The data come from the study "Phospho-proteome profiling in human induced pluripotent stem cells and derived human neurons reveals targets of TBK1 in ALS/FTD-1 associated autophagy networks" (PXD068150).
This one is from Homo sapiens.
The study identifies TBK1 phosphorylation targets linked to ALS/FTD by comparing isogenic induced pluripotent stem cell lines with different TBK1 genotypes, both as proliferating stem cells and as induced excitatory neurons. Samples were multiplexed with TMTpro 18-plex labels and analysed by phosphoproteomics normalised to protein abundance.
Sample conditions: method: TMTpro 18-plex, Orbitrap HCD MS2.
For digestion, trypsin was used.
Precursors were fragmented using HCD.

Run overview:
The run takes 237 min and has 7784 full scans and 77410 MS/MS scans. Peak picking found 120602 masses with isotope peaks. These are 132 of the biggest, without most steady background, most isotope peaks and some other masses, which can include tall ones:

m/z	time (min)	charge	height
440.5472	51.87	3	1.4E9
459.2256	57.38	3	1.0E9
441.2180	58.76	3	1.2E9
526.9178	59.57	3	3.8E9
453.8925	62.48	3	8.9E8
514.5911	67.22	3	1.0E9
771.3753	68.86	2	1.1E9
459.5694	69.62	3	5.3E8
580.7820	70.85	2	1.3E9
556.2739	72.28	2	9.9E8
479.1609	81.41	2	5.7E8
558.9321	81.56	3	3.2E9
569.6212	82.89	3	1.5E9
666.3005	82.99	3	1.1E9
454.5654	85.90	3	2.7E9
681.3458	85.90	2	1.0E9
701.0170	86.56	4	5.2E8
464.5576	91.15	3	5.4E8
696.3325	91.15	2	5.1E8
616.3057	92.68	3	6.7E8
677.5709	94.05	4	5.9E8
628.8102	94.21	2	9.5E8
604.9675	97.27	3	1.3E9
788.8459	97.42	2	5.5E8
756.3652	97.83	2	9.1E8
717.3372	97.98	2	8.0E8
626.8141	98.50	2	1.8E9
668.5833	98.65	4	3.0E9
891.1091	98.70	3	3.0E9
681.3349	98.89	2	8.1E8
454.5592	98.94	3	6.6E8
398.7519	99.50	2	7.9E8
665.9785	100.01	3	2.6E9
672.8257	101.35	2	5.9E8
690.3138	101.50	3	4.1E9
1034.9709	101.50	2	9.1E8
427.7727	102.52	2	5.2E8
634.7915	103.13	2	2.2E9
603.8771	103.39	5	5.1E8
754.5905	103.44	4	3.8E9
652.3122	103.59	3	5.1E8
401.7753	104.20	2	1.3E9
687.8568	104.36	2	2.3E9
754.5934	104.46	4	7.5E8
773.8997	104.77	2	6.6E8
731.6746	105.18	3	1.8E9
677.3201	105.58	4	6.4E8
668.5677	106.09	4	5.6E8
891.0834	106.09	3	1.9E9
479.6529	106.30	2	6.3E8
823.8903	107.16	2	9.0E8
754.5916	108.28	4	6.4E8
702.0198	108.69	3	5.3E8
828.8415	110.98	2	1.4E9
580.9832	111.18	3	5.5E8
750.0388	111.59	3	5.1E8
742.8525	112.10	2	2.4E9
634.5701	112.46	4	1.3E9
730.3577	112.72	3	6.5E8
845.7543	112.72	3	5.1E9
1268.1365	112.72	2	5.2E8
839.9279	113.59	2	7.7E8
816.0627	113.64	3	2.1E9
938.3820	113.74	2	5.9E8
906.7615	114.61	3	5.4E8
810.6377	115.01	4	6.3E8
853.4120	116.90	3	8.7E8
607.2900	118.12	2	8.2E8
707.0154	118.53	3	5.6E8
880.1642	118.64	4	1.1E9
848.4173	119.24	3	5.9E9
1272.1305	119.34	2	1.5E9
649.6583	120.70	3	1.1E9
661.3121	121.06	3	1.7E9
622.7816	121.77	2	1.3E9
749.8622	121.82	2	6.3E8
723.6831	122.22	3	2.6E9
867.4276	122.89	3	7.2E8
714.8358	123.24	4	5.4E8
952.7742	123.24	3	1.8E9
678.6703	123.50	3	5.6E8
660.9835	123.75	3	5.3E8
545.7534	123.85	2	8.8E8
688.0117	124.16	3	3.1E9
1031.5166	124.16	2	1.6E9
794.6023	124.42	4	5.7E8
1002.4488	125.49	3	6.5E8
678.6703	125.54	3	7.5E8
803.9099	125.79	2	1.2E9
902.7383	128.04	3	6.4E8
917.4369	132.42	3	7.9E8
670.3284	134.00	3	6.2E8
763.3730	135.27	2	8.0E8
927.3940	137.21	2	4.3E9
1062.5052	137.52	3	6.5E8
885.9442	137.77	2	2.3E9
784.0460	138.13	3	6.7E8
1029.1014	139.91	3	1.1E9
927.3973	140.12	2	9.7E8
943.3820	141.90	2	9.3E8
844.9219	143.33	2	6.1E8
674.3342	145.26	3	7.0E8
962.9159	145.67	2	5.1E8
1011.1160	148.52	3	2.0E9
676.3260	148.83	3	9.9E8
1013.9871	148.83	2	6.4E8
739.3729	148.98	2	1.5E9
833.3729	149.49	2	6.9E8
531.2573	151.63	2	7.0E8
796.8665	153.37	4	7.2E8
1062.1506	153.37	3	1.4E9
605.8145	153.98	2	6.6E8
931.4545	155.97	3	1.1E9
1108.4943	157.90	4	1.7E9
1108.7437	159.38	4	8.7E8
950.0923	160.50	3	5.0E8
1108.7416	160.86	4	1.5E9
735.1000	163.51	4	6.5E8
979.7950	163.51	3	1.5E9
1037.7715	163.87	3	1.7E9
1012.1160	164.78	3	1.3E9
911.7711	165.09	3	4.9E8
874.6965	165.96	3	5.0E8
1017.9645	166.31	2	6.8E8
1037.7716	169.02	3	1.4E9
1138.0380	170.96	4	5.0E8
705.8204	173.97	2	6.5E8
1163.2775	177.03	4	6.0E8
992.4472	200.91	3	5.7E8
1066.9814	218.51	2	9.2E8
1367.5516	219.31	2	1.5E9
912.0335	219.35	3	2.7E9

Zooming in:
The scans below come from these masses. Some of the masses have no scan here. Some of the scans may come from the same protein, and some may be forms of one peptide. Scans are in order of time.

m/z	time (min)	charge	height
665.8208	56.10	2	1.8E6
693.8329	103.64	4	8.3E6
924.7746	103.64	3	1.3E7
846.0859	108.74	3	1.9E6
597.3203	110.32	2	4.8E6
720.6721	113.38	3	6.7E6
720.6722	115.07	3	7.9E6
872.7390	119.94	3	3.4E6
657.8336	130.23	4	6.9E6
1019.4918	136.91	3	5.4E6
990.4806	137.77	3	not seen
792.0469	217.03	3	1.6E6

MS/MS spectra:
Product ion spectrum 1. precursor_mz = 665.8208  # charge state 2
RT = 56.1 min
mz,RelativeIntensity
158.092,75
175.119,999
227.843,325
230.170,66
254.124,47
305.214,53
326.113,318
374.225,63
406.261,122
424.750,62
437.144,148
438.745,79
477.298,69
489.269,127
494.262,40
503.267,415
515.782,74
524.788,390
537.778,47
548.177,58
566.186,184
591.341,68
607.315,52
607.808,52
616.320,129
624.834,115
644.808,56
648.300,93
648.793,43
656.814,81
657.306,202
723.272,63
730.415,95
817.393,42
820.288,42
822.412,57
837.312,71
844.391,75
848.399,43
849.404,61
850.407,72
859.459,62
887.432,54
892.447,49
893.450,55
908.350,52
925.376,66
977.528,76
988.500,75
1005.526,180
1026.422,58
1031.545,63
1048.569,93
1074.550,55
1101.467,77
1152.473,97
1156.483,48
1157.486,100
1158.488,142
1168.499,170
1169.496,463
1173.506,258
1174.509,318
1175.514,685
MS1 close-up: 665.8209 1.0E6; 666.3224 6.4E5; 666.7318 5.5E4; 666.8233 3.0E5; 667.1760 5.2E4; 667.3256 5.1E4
Possible sequences:
* (tmtpro)-TANREEC(triox)R: 90%
Protein: La-related protein 7 (LARP7, Q4G0J3)
Peak labels: y1 at 175.119, b6²⁺ at 503.267, y2 at 326.113, parent-NH3²⁺ at 657.306, y4-H2O at 566.186, b6 at 1005.526, y3-H2O at 437.144, b1 at 406.261, b4-NH3 at 730.415, parent-H2O²⁺ at 656.814, b5²⁺ at 438.745, a6 at 977.528, y1-NH3 at 158.092, b6-NH3 at 988.500, y6-NH3 at 837.312, b2 at 477.298, b3 at 591.341, y7 at 925.376, b4²⁺ at 374.225, y5-NH3 at 723.272, b5-NH3 at 859.459, intact tag at 305.214, y7-NH3 at 908.350, b6-H2O²⁺ at 494.262

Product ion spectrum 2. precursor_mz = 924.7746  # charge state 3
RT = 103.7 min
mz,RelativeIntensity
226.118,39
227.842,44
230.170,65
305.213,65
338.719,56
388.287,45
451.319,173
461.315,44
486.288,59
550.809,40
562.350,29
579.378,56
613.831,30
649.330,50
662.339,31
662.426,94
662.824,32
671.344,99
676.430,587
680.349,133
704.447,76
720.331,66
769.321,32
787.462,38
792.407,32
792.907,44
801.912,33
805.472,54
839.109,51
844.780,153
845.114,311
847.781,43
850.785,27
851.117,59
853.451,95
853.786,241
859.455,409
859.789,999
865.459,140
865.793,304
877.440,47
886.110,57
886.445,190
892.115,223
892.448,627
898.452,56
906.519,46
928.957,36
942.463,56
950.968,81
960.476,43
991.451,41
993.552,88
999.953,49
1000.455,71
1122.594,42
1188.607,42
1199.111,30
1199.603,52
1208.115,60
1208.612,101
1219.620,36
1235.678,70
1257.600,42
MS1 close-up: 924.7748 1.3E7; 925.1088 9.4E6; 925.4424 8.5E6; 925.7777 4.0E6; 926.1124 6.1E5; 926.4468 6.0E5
Possible sequences:
* (tmtpro)-RSRPTS(ph)EGS(ph)DIESTEPQK(tmtpro): 80%
* (tmtpro)-RSRPT(ph)SEGS(ph)DIESTEPQK(tmtpro): 15%
Positional isomers that this scan does not fully resolve.
Protein: La-related protein 7 (LARP7, Q4G0J3)
Peak labels, assuming the first: parent-H3PO4³⁺ M+1 at 892.448, y3 at 676.430, parent-H3PO4³⁺ at 892.115, y1 at 451.319, y6 at 993.552, b3 at 704.447, b15-H3PO4²⁺ M+1 at 1000.455, y8 at 1235.678, b10-H3PO4²⁺ at 720.331, intact tag at 305.213, b6-H3PO4²⁺ at 486.288, y3²⁺ at 338.719, y2 at 579.378, y4 at 805.472, b15-H3PO4²⁺ at 999.953, y5 at 906.519, b1 at 461.315, y7 at 1122.594, b7-H3PO4²⁺ at 550.809, y4-H2O at 787.462, b9-H3PO4²⁺ at 662.824, b10²⁺ at 769.321, y2-NH3 at 562.350

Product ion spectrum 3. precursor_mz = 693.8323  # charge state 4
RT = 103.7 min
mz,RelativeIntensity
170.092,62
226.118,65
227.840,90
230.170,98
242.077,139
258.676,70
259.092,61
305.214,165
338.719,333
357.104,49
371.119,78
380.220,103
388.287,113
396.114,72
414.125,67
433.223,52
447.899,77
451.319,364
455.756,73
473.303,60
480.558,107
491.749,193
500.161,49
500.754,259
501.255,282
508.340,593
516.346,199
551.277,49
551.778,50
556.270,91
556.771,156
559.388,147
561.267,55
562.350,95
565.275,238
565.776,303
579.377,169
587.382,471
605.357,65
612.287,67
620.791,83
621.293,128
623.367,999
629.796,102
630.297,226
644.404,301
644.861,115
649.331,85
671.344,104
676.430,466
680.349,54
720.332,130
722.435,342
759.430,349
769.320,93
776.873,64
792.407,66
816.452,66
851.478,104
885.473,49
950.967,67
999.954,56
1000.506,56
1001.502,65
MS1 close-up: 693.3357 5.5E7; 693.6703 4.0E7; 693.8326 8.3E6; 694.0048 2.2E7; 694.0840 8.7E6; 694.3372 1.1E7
Possible sequences:
* (tmtpro)-RSRPTS(ph)EGS(ph)DIESTEPQK(tmtpro): 35%
* (tmtpro)-RS(ph)RPTS(ph)EGSDIESTEPQK(tmtpro): 20%
* (tmtpro)-RS(ph)RPTSEGS(ph)DIESTEPQK(tmtpro): 10%
* (tmtpro)-RSRPT(ph)S(ph)EGSDIESTEPQK(tmtpro): 10%
* something else: 25%
Positional isomers that this scan does not fully resolve.
Protein: La-related protein 7 (LARP7, Q4G0J3), if the peptide is right
Peak labels, assuming the first: y3 at 676.430, y1 at 451.319, y3²⁺ at 338.719, y2 at 579.377, intact tag at 305.214, b10-H3PO4²⁺ at 720.332, y2-NH3 at 562.350, b10²⁺ at 769.320, b11-H3PO4²⁺ at 776.873, b15-H3PO4²⁺ at 999.954

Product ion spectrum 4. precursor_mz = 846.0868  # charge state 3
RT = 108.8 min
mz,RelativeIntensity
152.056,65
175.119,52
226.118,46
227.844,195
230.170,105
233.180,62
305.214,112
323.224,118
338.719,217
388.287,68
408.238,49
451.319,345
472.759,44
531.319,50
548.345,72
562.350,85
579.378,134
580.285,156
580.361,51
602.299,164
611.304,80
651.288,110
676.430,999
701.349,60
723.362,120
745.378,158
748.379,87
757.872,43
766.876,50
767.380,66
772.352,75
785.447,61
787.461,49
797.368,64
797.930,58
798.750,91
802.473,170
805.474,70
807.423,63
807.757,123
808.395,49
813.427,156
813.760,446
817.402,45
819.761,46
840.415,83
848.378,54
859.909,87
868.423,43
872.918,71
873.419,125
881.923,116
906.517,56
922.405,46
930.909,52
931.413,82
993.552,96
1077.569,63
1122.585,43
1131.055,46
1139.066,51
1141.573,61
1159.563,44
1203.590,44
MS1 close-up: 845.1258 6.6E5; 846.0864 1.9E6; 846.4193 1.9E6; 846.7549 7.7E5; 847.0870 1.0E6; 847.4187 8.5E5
Possible sequences:
* (tmtpro)-SRPTS(ph)EGSDIESTEPQK(tmtpro): 75%
* (tmtpro)-SRPT(ph)SEGSDIESTEPQK(tmtpro): 25%
Positional isomers that this scan does not fully resolve.
Protein: La-related protein 7 (LARP7, Q4G0J3)
Peak labels, assuming the first: y3 at 676.430, parent-H3PO4³⁺ M+1 at 813.760, y1 at 451.319, y3²⁺ at 338.719, b9-H3PO4²⁺ at 602.299, parent-H3PO4³⁺ at 813.427, y2 at 579.378, b11-H3PO4²⁺ at 723.362, b14-H3PO4²⁺ at 881.923, intact tag at 305.214, b9²⁺ at 651.288, y6 at 993.552, y2-NH3 at 562.350, parent-NH3³⁺ at 840.415, b14²⁺ M+1 at 931.413, b11²⁺ at 772.352, b2 at 548.345, y4 at 805.474, b12-H3PO4²⁺ M+1 at 767.380, y5 at 906.517, b14²⁺ at 930.909, b12-H3PO4²⁺ at 766.876, b2-NH3 at 531.319, y4-H2O at 787.461, b5-H3PO4²⁺ at 408.238, internal PQ at 226.118, b14-NH3²⁺ at 922.405, b13-H3PO4²⁺ at 817.402, b6-H3PO4²⁺ at 472.759, b9-H3PO4 at 1203.590, y7 at 1122.585

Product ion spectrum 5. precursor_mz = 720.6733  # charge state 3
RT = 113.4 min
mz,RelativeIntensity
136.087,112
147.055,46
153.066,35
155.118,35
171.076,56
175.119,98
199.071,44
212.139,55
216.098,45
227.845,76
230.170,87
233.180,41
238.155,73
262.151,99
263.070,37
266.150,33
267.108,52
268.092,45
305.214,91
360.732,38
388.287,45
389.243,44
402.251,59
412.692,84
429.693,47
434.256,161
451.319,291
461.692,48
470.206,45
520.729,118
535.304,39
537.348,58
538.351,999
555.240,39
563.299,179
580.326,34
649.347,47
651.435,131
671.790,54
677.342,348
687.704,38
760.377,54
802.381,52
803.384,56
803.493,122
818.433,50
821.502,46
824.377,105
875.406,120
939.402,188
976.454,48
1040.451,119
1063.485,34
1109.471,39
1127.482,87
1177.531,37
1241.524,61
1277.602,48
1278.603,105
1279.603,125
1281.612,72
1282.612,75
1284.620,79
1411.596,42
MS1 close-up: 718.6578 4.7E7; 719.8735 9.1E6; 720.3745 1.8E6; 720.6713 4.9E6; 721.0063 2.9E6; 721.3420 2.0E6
Possible sequences:
* (tmtpro)-EENM(ox)DTSNTS(ph)ISK(tmtpro): 98%
Protein: La-related protein 7 (LARP7, Q4G0J3)
Peak labels: y2 at 538.351, b3 at 677.342, y1 at 451.319, b5 at 939.402, b2 at 563.299, b1 at 434.256, y3 at 651.435, b5-CH4SO at 875.406, b6 at 1040.451, b4 at 824.377, intact tag at 305.214, b7 at 1127.482, b8 at 1241.524, b4-CH4SO at 760.377, y4 at 818.433, b6-CH4SO at 976.454, a3 at 649.347, y5-H3PO4 at 821.502, internal NT at 216.098, b10-H3PO4 at 1411.596, a2 at 535.304, b7-H2O at 1109.471, y4-H3PO4²⁺ at 360.732, b8-CH4SO at 1177.531, internal M(ox)D at 263.070, b7-CH4SO at 1063.485

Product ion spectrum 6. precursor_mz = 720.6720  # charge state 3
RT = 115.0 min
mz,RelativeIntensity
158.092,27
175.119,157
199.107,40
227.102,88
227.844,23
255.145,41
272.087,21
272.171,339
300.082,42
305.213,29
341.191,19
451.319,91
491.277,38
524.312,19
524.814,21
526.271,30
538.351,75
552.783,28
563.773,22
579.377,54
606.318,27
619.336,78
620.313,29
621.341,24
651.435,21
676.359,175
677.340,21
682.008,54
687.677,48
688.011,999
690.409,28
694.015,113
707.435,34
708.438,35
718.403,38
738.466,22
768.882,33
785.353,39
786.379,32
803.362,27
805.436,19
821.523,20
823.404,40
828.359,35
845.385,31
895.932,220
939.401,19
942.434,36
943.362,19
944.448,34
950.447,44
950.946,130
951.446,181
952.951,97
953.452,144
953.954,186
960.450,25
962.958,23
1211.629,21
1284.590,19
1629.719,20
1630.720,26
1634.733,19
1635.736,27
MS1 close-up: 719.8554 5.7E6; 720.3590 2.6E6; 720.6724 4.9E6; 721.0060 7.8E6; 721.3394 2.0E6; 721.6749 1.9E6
Possible sequences:
* (tmtpro)-EENM(ox)DTS(ph)NTSISK(tmtpro): 45%
* (tmtpro)-EENM(ox)DTSNT(ph)SISK(tmtpro): 25%
* (tmtpro)-EENM(ox)DT(ph)SNTSISK(tmtpro): 25%
Positional isomers that this scan does not fully resolve.
Protein: La-related protein 7 (LARP7, Q4G0J3)
Peak labels, assuming the first: parent-H3PO4³⁺ at 688.011, y1 at 451.319, y2 at 538.351, intact tag at 305.213, y4 at 738.466, y3 at 651.435, b3 at 677.340, b5 at 939.401

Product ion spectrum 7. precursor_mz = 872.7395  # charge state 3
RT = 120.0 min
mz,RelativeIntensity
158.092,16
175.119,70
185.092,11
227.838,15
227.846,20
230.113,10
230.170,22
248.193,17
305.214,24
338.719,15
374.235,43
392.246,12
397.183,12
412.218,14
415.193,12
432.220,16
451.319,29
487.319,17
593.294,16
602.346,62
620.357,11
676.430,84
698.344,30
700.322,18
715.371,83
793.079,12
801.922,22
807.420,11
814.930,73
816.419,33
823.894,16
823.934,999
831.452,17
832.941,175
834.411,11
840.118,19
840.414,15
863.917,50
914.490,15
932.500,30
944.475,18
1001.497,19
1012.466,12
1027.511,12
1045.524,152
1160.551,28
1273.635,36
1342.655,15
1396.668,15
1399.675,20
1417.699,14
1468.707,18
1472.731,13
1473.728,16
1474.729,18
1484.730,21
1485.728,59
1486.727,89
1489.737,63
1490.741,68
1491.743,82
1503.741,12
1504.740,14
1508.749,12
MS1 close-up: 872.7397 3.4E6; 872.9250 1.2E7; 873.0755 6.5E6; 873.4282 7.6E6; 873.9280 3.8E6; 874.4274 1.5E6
Possible sequences:
* (tmtpro)-SRPTSEGSDIES(ph)T(ph)EPQK(tmtpro): 25%
* (tmtpro)-SRPTSEGS(ph)DIES(ph)TEPQK(tmtpro): 10%
* (tmtpro)-SRPTSEGS(ph)DIEST(ph)EPQK(tmtpro): 5%
* something else: 60%
Positional isomers that this scan does not fully resolve.
Protein: La-related protein 7 (LARP7, Q4G0J3), if the peptide is right
Peak labels, assuming the first: y3 at 676.430, y1 at 451.319, intact tag at 305.214, y3²⁺ at 338.719, b1 at 392.246

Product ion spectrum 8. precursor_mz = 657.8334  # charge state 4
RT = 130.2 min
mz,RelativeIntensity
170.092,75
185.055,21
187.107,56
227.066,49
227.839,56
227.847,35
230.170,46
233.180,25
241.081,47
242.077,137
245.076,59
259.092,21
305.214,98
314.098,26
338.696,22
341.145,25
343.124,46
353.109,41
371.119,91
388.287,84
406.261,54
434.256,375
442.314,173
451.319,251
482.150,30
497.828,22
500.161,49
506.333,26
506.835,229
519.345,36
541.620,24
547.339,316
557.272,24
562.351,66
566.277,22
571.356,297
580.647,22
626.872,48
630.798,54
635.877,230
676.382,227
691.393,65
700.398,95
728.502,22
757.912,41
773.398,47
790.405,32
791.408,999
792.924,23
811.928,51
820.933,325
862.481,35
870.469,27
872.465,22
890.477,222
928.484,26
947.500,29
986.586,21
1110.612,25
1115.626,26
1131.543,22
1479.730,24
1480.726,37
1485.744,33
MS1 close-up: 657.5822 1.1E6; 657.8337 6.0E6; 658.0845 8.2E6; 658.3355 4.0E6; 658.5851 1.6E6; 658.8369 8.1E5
Possible sequences:
* (tmtpro)-EIEDVGS(ph)DEEEEK(tmtpro)K(tmtpro): 99%
Protein: Heat shock protein HSP 90-alpha (HSP90AA1, P07900) (or a close relative)
Peak labels: b4 at 791.408, b1 at 434.256, y9-H3PO4²⁺ at 820.933, b2 at 547.339, y4²⁺ at 571.356, y1 at 451.319, y5²⁺ at 635.877, y3²⁺ at 506.835, b3 at 676.382, b5 at 890.477, y2²⁺ at 442.314, intact tag at 305.214, y6²⁺ at 700.398, y4-H2O²⁺ at 562.351, y6-H2O²⁺ at 691.393, internal ED at 245.076, a1 at 406.261, internal ED-H2O at 227.066, y5-H2O²⁺ at 626.872, b4-H2O at 773.398, internal EE-H2O at 241.081, y7²⁺ at 757.912, a2 at 519.345, a5 at 862.481, b6 at 947.500, y10-H3PO4²⁺ at 870.469, y3-H2O²⁺ at 497.828, b8-H3PO4 at 1131.543, b5-H2O at 872.465, internal EE at 259.092

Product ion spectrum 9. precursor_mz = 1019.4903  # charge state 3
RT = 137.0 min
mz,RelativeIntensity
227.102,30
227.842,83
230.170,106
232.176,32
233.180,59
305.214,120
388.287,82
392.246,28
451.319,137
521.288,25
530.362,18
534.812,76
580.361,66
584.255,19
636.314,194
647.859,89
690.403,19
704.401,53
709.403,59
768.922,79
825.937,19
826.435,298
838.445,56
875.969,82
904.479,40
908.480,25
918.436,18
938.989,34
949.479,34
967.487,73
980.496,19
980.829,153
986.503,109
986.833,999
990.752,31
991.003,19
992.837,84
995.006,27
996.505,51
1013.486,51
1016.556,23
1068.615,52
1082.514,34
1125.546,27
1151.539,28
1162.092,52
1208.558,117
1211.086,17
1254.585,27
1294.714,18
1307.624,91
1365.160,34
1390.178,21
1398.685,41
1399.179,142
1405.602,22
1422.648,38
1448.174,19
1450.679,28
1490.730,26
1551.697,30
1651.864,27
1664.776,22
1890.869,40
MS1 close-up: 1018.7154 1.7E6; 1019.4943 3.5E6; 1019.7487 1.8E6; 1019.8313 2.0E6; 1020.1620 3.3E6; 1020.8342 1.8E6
Possible sequences:
* (tmtpro)-SEDK(tmtpro)PEIEDVGS(ph)DEEEEK(tmtpro): 99%
Protein: Heat shock protein HSP 90-alpha (HSP90AA1, P07900)
Peak labels: parent-H3PO4³⁺ at 986.833, b9²⁺ at 826.435, b3 at 636.314, y1 at 451.319, intact tag at 305.214, y8-H3PO4 at 1208.558, y9-H3PO4 at 1307.624, b6²⁺ at 647.859, b10²⁺ at 875.969, b8²⁺ at 768.922, b4²⁺ at 534.812, y5 at 967.487, y2 at 580.361, y3 at 709.403, y4 at 838.445, b7²⁺ at 704.401, b4 at 1068.615, y15-H3PO4²⁺ at 1162.092, parent-H2O³⁺ at 1013.486, b13-H3PO4²⁺ at 996.505, y14-H3PO4 at 1890.869, b11²⁺ at 904.479, y10-H3PO4 at 1422.648, y5-H2O at 949.479, y6 at 1082.514, b12-H3PO4²⁺ at 938.989, y11-H3PO4 at 1551.697, internal PE at 227.102, y7-H3PO4 at 1151.539, b1 at 392.246, b9 at 1651.864, b15-H3PO4²⁺ at 1125.546, b17-H3PO4²⁺ at 1254.585, b2 at 521.288, y9 at 1405.602, y12-H3PO4 at 1664.776, internal PEIED at 584.255, b6 at 1294.714, internal K(tmtpro)P at 530.362, y15²⁺ at 1211.086

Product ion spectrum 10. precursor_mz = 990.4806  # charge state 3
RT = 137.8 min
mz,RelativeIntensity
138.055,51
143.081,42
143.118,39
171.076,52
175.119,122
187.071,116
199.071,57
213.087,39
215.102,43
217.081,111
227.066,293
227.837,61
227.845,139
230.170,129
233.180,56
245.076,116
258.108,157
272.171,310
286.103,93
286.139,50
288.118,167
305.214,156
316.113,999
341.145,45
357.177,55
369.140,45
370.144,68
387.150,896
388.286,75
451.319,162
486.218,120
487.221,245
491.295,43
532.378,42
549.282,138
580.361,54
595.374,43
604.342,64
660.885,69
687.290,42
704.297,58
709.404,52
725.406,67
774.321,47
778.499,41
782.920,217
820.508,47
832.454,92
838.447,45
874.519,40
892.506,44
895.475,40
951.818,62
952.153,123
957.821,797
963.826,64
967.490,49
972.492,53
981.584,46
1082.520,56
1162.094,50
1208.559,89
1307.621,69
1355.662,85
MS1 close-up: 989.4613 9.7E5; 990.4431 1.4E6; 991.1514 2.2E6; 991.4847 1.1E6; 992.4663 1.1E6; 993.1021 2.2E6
Against scan 9, this peptide measures about 87.03 Da lighter. Shared peaks include scan 9's y1, y2, y3, y4, y5 and y6. Shifted by that mass, divided by the ion's charge: scan 9's b3 to 549.282 (b2 here), b4 to 981.584 (b3 here), b4²⁺ to 491.295 (b3²⁺ here), b6²⁺ to 604.342 (b5²⁺ here), b7²⁺ to 660.885 (b6²⁺ here).
Possible sequences:
* (tmtpro)-EDK(tmtpro)PEIEDVGS(ph)DEEEEK(tmtpro): 99%
Protein: Heat shock protein HSP 90-alpha (HSP90AA1, P07900)
Peak labels: parent-H3PO4³⁺ at 957.821, b8²⁺ at 782.920, y1 at 451.319, intact tag at 305.214, b2 at 549.282, b9²⁺ at 832.454, y8-H3PO4 at 1208.559, b6²⁺ at 660.885, y9-H3PO4 at 1307.621, b7²⁺ at 725.406, b5²⁺ at 604.342, y6 at 1082.520, y2 at 580.361, y3 at 709.404, y15-H3PO4²⁺ at 1162.094, y5 at 967.490, b3 at 981.584, y4 at 838.447, b3²⁺ at 491.295, b11-H3PO4²⁺ at 895.475

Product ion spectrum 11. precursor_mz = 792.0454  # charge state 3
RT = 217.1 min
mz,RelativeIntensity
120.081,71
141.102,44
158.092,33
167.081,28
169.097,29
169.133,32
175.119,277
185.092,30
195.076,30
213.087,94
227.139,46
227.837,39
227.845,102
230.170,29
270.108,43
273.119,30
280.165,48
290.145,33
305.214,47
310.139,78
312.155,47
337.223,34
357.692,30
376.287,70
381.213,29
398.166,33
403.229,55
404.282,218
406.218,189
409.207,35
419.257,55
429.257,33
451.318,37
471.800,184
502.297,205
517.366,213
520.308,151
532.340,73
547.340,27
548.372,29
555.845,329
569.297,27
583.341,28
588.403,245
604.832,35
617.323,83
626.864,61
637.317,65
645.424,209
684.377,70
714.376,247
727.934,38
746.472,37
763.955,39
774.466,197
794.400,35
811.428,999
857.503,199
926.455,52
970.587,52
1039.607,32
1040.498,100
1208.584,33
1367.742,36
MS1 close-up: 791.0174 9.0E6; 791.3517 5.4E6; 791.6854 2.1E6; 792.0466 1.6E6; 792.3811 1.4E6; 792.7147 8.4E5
Possible sequences:
* (tmtpro)-VLAGET(ph)LS(ph)VNDPPDVLDR: 99%
Protein: Interleukin enhancer-binding factor 3 (ILF3, Q12906)
Peak labels: y7 at 811.428, y1 at 175.119, y6 at 714.376, b3 at 588.403, b1 at 404.282, b2 at 517.366, b4 at 645.424, y4 at 502.297, b6-H3PO4 at 857.503, b5 at 774.466, y7²⁺ at 406.218, y9 at 1040.498, internal DP at 213.087, y5 at 617.323, internal DPP at 310.139, a1 at 376.287, internal PPDVLD at 637.317, y3 at 403.229, b7-H3PO4 at 970.587, y8 at 926.455, internal PDV at 312.155, intact tag at 305.214, a5 at 746.472, internal PPDV at 409.207, y7-NH3 at 794.400, y2 at 290.145, y1-NH3 at 158.092, y11-H3PO4 at 1208.584, y6²⁺ at 357.692, y2-NH3 at 273.119, internal DP-CO at 185.092

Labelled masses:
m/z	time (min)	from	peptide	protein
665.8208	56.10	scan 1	(tmtpro)-TANREEC(triox)R	LARP7
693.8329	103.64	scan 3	(tmtpro)-RSRPTS(ph)EGS(ph)DIESTEPQK(tmtpro) (only a guess)	LARP7, if the peptide is right
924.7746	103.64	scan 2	(tmtpro)-RSRPTS(ph)EGS(ph)DIESTEPQK(tmtpro) (site uncertain)	LARP7
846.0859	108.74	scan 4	(tmtpro)-SRPTS(ph)EGSDIESTEPQK(tmtpro) (site uncertain)	LARP7
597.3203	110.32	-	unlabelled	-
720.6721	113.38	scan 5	(tmtpro)-EENM(ox)DTSNTS(ph)ISK(tmtpro)	LARP7
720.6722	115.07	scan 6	(tmtpro)-EENM(ox)DTS(ph)NTSISK(tmtpro) (site uncertain)	LARP7
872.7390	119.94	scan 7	(tmtpro)-SRPTSEGSDIES(ph)T(ph)EPQK(tmtpro) (only a guess)	LARP7, if the peptide is right
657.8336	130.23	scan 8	(tmtpro)-EIEDVGS(ph)DEEEEK(tmtpro)K(tmtpro)	HSP90AA1 (or a close relative)
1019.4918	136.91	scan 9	(tmtpro)-SEDK(tmtpro)PEIEDVGS(ph)DEEEEK(tmtpro)	HSP90AA1
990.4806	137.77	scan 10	(tmtpro)-EDK(tmtpro)PEIEDVGS(ph)DEEEEK(tmtpro)	HSP90AA1
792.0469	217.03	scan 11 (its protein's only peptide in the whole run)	(tmtpro)-VLAGET(ph)LS(ph)VNDPPDVLDR	ILF3 (rests on one peptide)

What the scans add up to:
- Scans 1, 2, 4, 5 and 6: 4 peptides of La-related protein 7 (LARP7, Q4G0J3). These scans cover residues 238-250, 253-270 and 432-439 of its 582 residues. Scans 3 and 7 may belong here too.
- Scans 8, 9 and 10: 3 peptides of Heat shock protein HSP 90-alpha (HSP90AA1, P07900). These scans cover residues 252-270 of its 732 residues. 1 of the peptides could also come from a close relative.